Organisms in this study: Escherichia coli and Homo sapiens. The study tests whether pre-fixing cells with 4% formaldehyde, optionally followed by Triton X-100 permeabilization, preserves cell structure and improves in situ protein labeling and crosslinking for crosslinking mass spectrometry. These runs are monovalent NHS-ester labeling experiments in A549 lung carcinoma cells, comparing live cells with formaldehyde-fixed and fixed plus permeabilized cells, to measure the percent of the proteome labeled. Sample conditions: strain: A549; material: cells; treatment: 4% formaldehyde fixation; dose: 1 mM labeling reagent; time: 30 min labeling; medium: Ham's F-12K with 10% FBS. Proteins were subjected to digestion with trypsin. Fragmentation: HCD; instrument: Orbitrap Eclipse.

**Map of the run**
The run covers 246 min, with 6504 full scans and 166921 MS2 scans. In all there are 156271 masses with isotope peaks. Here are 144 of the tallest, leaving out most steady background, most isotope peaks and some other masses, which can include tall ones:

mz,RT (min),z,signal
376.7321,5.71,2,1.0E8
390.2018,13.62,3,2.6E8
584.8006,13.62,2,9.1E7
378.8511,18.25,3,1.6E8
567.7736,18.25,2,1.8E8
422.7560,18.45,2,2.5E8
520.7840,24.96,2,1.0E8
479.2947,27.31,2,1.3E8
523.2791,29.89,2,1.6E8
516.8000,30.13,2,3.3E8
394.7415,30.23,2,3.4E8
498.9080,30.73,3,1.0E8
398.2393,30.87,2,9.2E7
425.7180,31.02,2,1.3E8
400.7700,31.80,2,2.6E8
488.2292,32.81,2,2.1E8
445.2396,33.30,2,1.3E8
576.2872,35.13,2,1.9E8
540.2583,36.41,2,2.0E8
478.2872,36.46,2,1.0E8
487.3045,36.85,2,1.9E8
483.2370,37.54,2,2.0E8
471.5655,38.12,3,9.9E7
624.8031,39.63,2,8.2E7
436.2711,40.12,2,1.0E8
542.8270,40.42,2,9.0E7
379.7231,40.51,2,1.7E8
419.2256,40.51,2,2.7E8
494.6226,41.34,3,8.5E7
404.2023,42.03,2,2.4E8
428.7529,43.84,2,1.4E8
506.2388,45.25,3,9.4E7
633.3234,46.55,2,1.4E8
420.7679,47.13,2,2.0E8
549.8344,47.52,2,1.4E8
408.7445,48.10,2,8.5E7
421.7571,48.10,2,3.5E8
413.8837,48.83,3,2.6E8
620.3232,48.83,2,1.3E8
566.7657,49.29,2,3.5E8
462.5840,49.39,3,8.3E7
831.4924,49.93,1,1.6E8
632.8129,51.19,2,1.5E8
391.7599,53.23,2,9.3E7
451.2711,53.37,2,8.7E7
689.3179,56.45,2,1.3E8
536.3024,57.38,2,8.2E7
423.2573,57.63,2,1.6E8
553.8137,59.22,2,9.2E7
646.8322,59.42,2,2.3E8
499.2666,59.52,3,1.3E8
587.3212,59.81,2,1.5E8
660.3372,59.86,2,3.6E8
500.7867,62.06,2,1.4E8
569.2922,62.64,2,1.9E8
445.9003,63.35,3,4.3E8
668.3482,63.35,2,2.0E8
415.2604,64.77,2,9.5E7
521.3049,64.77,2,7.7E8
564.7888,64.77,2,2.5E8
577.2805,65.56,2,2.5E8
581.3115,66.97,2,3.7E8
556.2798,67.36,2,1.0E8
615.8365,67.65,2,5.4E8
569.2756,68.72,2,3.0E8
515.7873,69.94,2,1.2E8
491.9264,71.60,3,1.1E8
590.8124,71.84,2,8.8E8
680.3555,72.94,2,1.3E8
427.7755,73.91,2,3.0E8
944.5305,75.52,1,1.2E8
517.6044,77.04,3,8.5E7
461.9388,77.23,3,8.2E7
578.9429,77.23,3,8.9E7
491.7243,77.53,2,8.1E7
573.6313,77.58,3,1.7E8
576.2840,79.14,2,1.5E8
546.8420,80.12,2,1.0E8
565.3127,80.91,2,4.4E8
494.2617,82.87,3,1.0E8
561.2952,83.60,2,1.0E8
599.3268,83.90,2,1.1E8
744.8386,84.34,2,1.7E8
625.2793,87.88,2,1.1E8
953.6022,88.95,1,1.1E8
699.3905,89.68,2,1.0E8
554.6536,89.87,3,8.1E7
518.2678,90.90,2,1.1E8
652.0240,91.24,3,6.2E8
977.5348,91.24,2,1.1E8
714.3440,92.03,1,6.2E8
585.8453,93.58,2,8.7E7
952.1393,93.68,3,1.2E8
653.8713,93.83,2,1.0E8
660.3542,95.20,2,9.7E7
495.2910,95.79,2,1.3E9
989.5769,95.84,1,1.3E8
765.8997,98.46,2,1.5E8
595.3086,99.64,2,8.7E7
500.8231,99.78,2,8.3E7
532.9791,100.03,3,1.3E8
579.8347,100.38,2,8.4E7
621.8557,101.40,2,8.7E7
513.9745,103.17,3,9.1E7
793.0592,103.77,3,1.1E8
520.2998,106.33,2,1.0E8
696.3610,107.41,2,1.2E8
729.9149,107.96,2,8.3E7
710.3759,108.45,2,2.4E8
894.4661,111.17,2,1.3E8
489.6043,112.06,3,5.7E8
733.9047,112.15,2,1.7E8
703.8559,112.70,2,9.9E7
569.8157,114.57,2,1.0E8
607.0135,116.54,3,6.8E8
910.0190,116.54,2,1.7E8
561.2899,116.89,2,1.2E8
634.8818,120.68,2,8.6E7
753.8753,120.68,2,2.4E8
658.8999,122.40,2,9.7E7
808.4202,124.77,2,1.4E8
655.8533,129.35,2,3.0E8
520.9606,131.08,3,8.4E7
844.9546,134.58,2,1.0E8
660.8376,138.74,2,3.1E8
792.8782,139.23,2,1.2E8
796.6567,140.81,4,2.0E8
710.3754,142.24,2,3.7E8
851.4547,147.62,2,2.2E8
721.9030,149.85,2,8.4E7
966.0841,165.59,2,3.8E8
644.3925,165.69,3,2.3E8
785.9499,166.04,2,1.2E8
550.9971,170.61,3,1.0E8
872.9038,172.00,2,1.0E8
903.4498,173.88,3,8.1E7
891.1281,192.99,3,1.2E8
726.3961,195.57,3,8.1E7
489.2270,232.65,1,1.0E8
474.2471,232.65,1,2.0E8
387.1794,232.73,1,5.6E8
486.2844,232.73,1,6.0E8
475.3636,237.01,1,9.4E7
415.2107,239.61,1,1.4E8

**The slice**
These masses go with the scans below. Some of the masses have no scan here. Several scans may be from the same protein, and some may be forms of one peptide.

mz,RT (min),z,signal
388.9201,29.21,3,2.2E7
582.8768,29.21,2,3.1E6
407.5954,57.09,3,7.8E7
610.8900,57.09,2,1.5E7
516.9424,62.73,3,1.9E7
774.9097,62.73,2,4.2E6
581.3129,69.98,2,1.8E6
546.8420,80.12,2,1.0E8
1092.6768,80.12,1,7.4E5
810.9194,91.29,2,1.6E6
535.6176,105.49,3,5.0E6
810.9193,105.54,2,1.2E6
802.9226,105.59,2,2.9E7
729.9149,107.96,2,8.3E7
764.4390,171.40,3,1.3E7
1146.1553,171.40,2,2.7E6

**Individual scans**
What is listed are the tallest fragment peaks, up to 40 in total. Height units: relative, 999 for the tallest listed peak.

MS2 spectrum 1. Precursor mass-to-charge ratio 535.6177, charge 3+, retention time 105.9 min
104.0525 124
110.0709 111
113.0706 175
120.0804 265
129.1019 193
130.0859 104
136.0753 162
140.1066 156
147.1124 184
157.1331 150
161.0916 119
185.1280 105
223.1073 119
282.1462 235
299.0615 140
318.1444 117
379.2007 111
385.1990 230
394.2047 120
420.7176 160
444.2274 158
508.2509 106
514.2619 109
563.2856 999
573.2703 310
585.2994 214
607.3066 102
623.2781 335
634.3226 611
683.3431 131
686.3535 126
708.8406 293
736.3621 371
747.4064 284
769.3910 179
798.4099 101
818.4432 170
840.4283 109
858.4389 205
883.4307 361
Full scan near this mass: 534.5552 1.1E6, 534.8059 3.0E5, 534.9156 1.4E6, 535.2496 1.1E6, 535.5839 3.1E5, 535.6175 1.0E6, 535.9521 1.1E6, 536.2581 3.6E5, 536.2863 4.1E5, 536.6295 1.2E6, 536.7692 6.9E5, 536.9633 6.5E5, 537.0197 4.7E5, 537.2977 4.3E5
Peak labels:
147.1124	y1+ +K
379.2007	y3+ +TM
563.2856	y5+ +PS
282.1462	y5++
634.3226	y6+ +A
747.4064	y7+ +L
818.4432	y8+ +A
444.2274	b3+ +MQK[Propionyl]
573.2703	b4+ +E
686.3535	b5+ +I
394.2047	b6++ +T
858.4389	b7+ +A
129.1019	y1-H2O+
130.0859	y1-NH3+
769.3910	b6-H2O+
385.1990	b6-H2O++
840.4283	b7-H2O+
420.7176	b7-H2O++
157.1331	int AL-CO
185.1280	int AL
104.0525	Imm-M
Sequences that fit:
- MQK[Propionyl]EITALAPSTMK | 60%
- something unlisted | 40%
Protein: Actin, cytoplasmic 2 (ACTG1, P63261) (or a close relative), if the peptide is right

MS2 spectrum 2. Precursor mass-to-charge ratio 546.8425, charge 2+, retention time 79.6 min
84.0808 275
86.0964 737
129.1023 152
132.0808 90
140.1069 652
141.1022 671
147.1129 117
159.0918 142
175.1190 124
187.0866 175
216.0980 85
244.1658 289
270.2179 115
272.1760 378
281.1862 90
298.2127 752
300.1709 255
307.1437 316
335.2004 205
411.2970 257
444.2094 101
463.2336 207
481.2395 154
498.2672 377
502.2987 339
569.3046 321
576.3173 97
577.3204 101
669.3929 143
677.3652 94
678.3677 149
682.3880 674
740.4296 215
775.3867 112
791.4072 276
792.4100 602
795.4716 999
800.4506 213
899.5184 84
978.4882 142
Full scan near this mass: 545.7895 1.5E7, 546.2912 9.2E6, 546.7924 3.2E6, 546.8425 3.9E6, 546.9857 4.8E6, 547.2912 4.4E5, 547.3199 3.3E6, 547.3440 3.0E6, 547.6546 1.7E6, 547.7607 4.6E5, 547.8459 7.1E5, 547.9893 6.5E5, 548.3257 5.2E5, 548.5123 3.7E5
Peak labels:
175.1190	y1+ +R
498.2672	y4+ +PPE
569.3046	y5+ +A
682.3880	y6+ +I
795.4716	y7+ +I
298.2127	b2+ +IK[Propionyl]
411.2970	b3+ +I
481.2395	y4-NH3+
281.1862	b2-NH3+
270.2179	a2+
86.0964	Imm-L/I
Sequences that fit:
- IK[Propionyl]IIAPPER | 90%
Protein: Actin, cytoplasmic 2 (ACTG1, P63261) (or a close relative)

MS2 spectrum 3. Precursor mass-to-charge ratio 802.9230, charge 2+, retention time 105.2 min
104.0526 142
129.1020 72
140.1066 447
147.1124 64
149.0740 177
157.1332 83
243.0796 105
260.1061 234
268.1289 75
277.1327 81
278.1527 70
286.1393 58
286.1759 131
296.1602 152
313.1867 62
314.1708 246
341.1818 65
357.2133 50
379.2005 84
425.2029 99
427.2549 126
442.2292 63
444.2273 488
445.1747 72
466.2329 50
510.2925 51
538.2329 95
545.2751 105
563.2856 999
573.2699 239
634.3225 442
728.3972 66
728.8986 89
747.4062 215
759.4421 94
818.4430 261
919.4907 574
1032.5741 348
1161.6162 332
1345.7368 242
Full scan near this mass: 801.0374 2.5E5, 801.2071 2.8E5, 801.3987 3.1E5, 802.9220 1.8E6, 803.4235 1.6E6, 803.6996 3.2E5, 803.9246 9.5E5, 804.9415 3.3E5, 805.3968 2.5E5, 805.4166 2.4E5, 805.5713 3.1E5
Peak labels:
147.1124	y1+ +K
278.1527	y2+ +M
379.2005	y3+ +T
466.2329	y4+ +S
563.2856	y5+ +P
634.3225	y6+ +A
747.4062	y7+ +L
818.4430	y8+ +A
919.4907	y9+ +T
1032.5741	y10+ +I
1161.6162	y11+ +E
1345.7368	y12+ +K[Propionyl]
260.1061	b2+ +MQ
444.2273	b3+ +K[Propionyl]
573.2699	b4+ +E
129.1020	y1-H2O+
545.2751	y5-H2O+
728.3972	y13-H2O++
243.0796	b2-NH3+
268.1289	int PST-H2O
286.1393	int PST
286.1759	int ITA
296.1602	int K[Propionyl]E-H2O
313.1867	int QK[Propionyl]
314.1708	int K[Propionyl]E
357.2133	int TALA
427.2549	int K[Propionyl]EI
442.2292	int QK[Propionyl]E
104.0526	Imm-M
728.8986	y13-H2O++ isotope
Sequences that fit:
- MQK[Propionyl]EITALAPSTMK | 90%
Protein: Actin, cytoplasmic 2 (ACTG1, P63261) (or a close relative)

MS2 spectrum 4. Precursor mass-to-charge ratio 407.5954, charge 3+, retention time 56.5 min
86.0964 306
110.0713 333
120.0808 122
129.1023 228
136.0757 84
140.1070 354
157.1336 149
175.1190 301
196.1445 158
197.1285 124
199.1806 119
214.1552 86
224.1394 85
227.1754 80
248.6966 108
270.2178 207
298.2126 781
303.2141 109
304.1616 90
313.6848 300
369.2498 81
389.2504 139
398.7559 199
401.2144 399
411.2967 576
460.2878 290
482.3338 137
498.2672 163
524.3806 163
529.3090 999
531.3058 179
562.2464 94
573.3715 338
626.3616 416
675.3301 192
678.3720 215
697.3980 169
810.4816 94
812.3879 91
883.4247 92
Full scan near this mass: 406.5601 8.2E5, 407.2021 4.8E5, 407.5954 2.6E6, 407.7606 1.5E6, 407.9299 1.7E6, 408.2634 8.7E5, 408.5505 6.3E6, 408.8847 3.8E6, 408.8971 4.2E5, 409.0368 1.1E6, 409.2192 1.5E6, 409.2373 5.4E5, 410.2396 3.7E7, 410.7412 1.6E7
Against scan 2, this peptide measures about 128.09 Da heavier. The peaks in common include scan 2's b2+ and b3+. Shifted by that mass: that scan's y1+ to 303.2141 (y2+ here), y4+ to 626.3616 (y5+ here), y5+ to 697.3980 (y6+ here), y6+ to 810.4816 (y7+ here).
Peak labels:
303.2141	y2+ +RK
529.3090	y4+ +PE
626.3616	y5+ +P
313.6848	y5++
697.3980	y6+ +A
810.4816	y7+ +I
298.2126	b2+ +IK[Propionyl]
411.2967	b3+ +I
524.3806	b4+ +I
129.1023	y1-H2O+
270.2178	a2+
199.1806	int II-CO
227.1754	int II
482.3338	int K[Propionyl]IIA
86.0964	Imm-L/I
Sequences that fit:
- IK[Propionyl]IIAPPERK | 85%
- something unlisted | 15%
Protein: Actin, cytoplasmic 2 (ACTG1, P63261) (or a close relative)

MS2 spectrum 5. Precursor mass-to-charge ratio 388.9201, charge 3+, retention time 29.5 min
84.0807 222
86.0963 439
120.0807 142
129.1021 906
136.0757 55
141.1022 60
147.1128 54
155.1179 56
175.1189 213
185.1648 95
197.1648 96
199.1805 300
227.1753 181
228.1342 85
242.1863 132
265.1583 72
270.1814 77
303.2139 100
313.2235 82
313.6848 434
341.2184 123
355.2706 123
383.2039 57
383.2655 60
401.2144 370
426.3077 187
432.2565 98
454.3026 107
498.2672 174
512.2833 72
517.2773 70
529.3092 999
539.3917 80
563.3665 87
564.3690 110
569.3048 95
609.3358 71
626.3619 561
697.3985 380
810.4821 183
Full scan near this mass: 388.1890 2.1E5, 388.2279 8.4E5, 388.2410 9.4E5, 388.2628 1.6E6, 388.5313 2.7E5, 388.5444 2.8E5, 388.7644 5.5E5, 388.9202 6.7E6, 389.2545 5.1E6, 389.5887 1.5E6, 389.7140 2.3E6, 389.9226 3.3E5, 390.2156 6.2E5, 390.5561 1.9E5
Compared with scan 4, the neutral mass is about 56.03 Da lighter. The peaks in common include that scan's y2+, y4+, y5+, y5++, y6+ and y7+. Shifted by that mass: that scan's b2+ to 242.1863, b3+ to 355.2706.
Peak labels:
147.1128	y1+ +K
303.2139	y2+ +R
432.2565	y3+ +E
529.3092	y4+ +P
265.1583	y4++
626.3619	y5+ +P
313.6848	y5++
697.3985	y6+ +A
810.4821	y7+ +I
242.1863	b2+ +IK
355.2706	b3+ +I
539.3917	b5+ +IA
129.1021	y1-H2O+
512.2833	y4-NH3+
609.3358	y5-NH3+
199.1805	int II-CO
227.1753	int II
383.2039	int PER
426.3077	int KIIA
84.0807	Imm-K-NH3
86.0963	Imm-L/I
Sequences that fit:
- IKIIAPPERK | 99%
Protein: Actin, cytoplasmic 2 (ACTG1, P63261) (or a close relative)

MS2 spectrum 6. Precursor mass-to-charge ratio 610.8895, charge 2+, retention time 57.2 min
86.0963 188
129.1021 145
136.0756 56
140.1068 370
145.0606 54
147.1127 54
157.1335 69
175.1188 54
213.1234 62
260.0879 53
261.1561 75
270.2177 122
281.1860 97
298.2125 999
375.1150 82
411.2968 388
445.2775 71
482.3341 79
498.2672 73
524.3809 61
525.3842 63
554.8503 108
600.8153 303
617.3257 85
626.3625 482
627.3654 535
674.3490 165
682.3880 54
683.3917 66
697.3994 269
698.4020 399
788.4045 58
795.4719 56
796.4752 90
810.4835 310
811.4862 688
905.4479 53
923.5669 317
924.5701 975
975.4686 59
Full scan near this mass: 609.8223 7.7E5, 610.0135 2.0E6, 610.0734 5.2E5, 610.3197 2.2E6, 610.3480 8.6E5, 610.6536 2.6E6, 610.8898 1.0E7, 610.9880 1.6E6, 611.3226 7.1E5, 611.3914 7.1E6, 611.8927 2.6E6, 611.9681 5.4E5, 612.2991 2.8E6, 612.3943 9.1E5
Same neutral mass as scan 4, in a different charge state. The peaks in common include that scan's b2+, b3+, b4+, y5+, y6+ and y7+.
Peak labels:
147.1127	y1+ +K
626.3625	y5+
697.3994	y6+ +A
810.4835	y7+ +I
923.5669	y8+ +I
298.2125	b2+ +IK[Propionyl]
411.2968	b3+ +I
524.3809	b4+ +I
129.1021	y1-H2O+
281.1860	b2-NH3+
270.2177	a2+
482.3341	int K[Propionyl]IIA
86.0963	Imm-L/I
Sequences that fit:
- IK[Propionyl]IIAPPERK | 85%
- something unlisted | 15%
Protein: Actin, cytoplasmic 2 (ACTG1, P63261) (or a close relative)

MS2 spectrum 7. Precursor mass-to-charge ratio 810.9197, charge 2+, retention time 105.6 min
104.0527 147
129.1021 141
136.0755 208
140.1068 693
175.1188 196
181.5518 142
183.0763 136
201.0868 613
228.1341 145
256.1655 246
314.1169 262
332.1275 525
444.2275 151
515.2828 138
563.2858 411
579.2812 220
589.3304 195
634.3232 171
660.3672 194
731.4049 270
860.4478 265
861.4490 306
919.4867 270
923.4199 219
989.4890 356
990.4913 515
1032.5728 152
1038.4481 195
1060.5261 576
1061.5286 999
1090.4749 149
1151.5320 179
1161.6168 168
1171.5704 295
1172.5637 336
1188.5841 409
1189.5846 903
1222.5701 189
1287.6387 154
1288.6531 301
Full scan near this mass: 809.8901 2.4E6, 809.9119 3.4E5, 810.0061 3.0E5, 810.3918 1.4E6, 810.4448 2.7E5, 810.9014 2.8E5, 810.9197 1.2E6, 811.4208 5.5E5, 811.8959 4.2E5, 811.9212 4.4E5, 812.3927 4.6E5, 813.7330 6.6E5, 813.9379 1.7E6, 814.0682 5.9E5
Peak labels: none
Sequences that fit: not identified

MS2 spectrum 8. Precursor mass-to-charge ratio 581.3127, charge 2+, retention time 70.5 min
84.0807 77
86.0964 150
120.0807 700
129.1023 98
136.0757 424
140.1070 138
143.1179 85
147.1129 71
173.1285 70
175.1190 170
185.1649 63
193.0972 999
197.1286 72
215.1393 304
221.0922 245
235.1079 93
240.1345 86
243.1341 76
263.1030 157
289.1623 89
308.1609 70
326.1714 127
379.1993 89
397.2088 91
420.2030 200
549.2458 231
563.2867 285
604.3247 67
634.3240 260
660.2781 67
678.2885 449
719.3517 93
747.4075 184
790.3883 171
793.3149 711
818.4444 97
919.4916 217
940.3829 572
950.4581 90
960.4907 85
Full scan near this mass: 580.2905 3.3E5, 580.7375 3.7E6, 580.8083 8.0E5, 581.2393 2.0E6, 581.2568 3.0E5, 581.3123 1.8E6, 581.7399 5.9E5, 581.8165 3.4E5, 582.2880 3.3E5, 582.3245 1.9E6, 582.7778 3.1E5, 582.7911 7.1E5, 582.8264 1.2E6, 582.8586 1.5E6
Compared with scan 3, the neutral mass is about 443.22 Da lighter. Recurring here: that scan's y1+, y3+, y5+, y6+, y7+, y8+ and y9+.
Peak labels:
147.1129	y1+ +K
379.1993	y3+ +TM
563.2867	y5+ +PS
634.3240	y6+ +A
747.4075	y7+ +L
818.4444	y8+ +A
919.4916	y9+ +T
243.1341	b2+ +EI
129.1023	y1-H2O+
326.1714	b3-H2O+
397.2088	b4-H2O+
215.1393	a2+
84.0807	Imm-K-NH3
86.0964	Imm-L/I
Sequences that fit:
- EITALAPSTMK | 99%
Protein: Actin, cytoplasmic 2 (ACTG1, P63261) (or a close relative)
Probably mixed in: GYFDEEMNR (2+, m/z 580.74): y1+ 175.1190, b2+ 221.0922, y2+ 289.1623, y3+ 420.2030, y4+ 549.2458, y5+ 678.2885, y6+ 793.3149, y7+ 940.3829

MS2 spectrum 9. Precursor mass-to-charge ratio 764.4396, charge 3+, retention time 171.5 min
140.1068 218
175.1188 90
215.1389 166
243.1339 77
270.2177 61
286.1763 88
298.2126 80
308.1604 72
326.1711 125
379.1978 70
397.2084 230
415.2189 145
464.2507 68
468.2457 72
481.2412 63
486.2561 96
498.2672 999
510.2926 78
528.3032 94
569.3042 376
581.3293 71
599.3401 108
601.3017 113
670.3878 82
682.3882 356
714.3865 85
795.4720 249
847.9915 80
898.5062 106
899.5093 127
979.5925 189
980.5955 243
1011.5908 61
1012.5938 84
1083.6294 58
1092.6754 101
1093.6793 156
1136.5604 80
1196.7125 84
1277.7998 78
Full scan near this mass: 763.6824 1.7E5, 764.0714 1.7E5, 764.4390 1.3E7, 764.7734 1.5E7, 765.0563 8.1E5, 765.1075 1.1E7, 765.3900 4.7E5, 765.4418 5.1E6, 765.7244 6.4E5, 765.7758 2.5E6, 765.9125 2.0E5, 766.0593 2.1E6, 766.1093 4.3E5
Relative to scan 2, the neutral mass is about 1198.63 Da heavier. Shared peaks include that scan's y1+, y4+, y5+, y6+ and y7+.
Peak labels:
175.1188	y1+ +R
498.2672	y4+ +PPE
569.3042	y5+ +A
682.3882	y6+ +I
795.4720	y7+ +I
979.5925	y8+ +K[Propionyl]
1092.6754	y9+ +I
243.1339	b2+ +EI
415.2189	b4+ +TA
528.3032	b5+ +L
599.3401	b6+ +A
481.2412	y4-NH3+
326.1711	b3-H2O+
397.2084	b4-H2O+
510.2926	b5-H2O+
581.3293	b6-H2O+
215.1389	a2+
270.2177	int K[Propionyl]I-CO
286.1763	int ITA
298.2126	int K[Propionyl]I
601.3017	int PSTMK[Propionyl]
714.3865	int PSTMK[Propionyl]I
Sequences that fit:
- EITALAPSTMK[Propionyl]IK[Propionyl]IIAPPER | 90%
Protein: Actin, cytoplasmic 2 (ACTG1, P63261) (or a close relative)

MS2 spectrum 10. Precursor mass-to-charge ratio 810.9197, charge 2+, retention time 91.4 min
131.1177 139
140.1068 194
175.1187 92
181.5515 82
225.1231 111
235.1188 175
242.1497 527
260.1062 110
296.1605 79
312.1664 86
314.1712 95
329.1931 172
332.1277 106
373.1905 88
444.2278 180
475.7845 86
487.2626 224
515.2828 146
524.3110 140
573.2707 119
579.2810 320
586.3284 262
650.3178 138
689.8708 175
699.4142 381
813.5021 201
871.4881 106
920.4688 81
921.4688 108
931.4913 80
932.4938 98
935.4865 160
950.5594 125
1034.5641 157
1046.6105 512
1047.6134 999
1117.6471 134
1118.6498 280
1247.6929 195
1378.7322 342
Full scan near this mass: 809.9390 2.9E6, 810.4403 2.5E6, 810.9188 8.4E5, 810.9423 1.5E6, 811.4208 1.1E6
Peak labels:
579.2810	y5+
650.3178	y6+ +A
935.4865	y9+ +TAL
260.1062	b2+ +MQ
444.2278	b3+ +K[Propionyl]
573.2707	b4+ +E
515.2828	y5-CH4SO+
871.4881	y9-CH4SO+
Sequences that fit:
- MQK[Propionyl]EITALAPSTM[Oxidation]K | 40%
- something unlisted | 60%
Protein: Actin, cytoplasmic 2 (ACTG1, P63261) (or a close relative), if the peptide is right

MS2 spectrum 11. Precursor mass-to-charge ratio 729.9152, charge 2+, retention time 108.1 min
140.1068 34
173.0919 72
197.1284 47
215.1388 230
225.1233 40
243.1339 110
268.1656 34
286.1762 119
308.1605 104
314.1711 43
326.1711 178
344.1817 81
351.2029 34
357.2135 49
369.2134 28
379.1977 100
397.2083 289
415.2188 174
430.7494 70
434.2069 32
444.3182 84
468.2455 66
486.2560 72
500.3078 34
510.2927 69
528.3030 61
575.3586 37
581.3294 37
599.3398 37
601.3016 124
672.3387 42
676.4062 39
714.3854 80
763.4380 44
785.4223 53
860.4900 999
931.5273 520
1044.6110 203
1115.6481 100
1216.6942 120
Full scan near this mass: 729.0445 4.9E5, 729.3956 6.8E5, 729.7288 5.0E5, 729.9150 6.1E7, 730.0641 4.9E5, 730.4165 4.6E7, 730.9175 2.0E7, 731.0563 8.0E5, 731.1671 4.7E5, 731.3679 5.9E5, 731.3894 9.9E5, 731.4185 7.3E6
Compared with scan 9, the neutral mass is about 832.48 Da lighter. Recurring here: scan 9's b2+, b4+, b5+ and b6+.
Peak labels:
444.3182	y3+ +K[Propionyl]IK
575.3586	y4+ +M
676.4062	y5+ +T
763.4380	y6+ +S
860.4900	y7+ +P
430.7494	y7++
931.5273	y8+ +A
1044.6110	y9+ +L
1115.6481	y10+ +A
1216.6942	y11+ +T
243.1339	b2+ +EI
344.1817	b3+ +T
415.2188	b4+ +A
528.3030	b5+ +L
599.3398	b6+ +A
225.1233	b2-H2O+
326.1711	b3-H2O+
397.2083	b4-H2O+
510.2927	b5-H2O+
581.3294	b6-H2O+
215.1388	a2+
500.3078	a5+
173.0919	int TA
268.1656	int ITA-H2O
286.1762	int ITA
357.2135	int TALA
369.2134	int LAPS
601.3016	int PSTMK[Propionyl]
714.3854	int PSTMK[Propionyl]I
Sequences that fit:
- EITALAPSTMK[Propionyl]IK | 80%
- EITALAPSTMKIK[Propionyl] | 5%
Too few site-determining ions to place the modification firmly.
Protein: Actin, cytoplasmic 2 (ACTG1, P63261) (or a close relative)

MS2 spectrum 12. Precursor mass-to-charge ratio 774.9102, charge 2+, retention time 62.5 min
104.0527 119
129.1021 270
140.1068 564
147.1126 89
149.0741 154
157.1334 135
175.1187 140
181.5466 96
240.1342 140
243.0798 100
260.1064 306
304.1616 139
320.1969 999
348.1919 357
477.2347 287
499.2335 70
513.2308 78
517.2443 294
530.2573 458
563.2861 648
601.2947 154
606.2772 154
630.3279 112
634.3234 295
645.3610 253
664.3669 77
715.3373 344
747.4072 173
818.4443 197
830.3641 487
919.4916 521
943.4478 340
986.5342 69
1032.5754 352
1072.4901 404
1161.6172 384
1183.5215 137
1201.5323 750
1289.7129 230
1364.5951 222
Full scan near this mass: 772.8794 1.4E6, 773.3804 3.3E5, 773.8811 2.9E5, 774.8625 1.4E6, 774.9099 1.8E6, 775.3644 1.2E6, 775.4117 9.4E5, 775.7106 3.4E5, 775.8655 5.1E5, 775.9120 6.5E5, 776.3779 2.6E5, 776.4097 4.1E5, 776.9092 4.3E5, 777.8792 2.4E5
Against scan 3, the neutral mass is about 56.03 Da lighter. The peaks in common include that scan's y1+, y5+, y6+, y7+, y8+, y9+, y10+ and y11+. Shifted by that mass: scan 3's b4+ to 517.2443, y12+ to 1289.7129.
Peak labels:
147.1126	y1+ +K
563.2861	y5+
634.3234	y6+ +A
747.4072	y7+ +L
818.4443	y8+ +A
919.4916	y9+ +T
1032.5754	y10+ +I
1161.6172	y11+ +E
1289.7129	y12+ +K
645.3610	y12++
260.1064	b2+ +MQ
517.2443	b4+ +KE
630.3279	b5+ +I
986.5342	b9+
129.1021	y1-H2O+
243.0798	b2-NH3+
499.2335	b4-H2O+
104.0527	Imm-M
Sequences that fit:
- MQKEITALAPSTMK | 99%
Protein: Actin, cytoplasmic 2 (ACTG1, P63261) (or a close relative)

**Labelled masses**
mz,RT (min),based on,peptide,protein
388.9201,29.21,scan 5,IKIIAPPERK,ACTG1 (or a close relative)
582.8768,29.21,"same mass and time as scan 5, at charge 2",IKIIAPPERK,ACTG1 (or a close relative)
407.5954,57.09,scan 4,IK[Propionyl]IIAPPERK,ACTG1 (or a close relative)
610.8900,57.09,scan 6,IK[Propionyl]IIAPPERK,ACTG1 (or a close relative)
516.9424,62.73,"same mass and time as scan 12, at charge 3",MQKEITALAPSTMK,ACTG1 (or a close relative)
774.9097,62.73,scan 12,MQKEITALAPSTMK,ACTG1 (or a close relative)
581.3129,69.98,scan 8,EITALAPSTMK,ACTG1 (or a close relative)
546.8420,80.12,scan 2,IK[Propionyl]IIAPPER,ACTG1 (or a close relative)
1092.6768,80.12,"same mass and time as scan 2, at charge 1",IK[Propionyl]IIAPPER,ACTG1 (or a close relative)
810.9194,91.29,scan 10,MQK[Propionyl]EITALAPSTM[Oxidation]K (only a guess),"ACTG1 (or a close relative), if the peptide is right"
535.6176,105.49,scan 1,MQK[Propionyl]EITALAPSTMK (uncertain),"ACTG1 (or a close relative), if the peptide is right"
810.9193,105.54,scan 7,unknown,-
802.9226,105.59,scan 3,MQK[Propionyl]EITALAPSTMK,ACTG1 (or a close relative)
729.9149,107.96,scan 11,EITALAPSTMK[Propionyl]IK (site uncertain),ACTG1 (or a close relative)
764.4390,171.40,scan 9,EITALAPSTMK[Propionyl]IK[Propionyl]IIAPPER,ACTG1 (or a close relative)
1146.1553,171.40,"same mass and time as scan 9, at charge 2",EITALAPSTMK[Propionyl]IK[Propionyl]IIAPPER,ACTG1 (or a close relative)

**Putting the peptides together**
- Scans 2, 3, 4, 5, 6, 8, 9, 11 and 12: 6 peptides of Actin, cytoplasmic 2 (ACTG1, P63261). These scans cover residues 313-336 of its 375 residues. Each could also come from a close relative. Scans 1 and 10 may belong here too.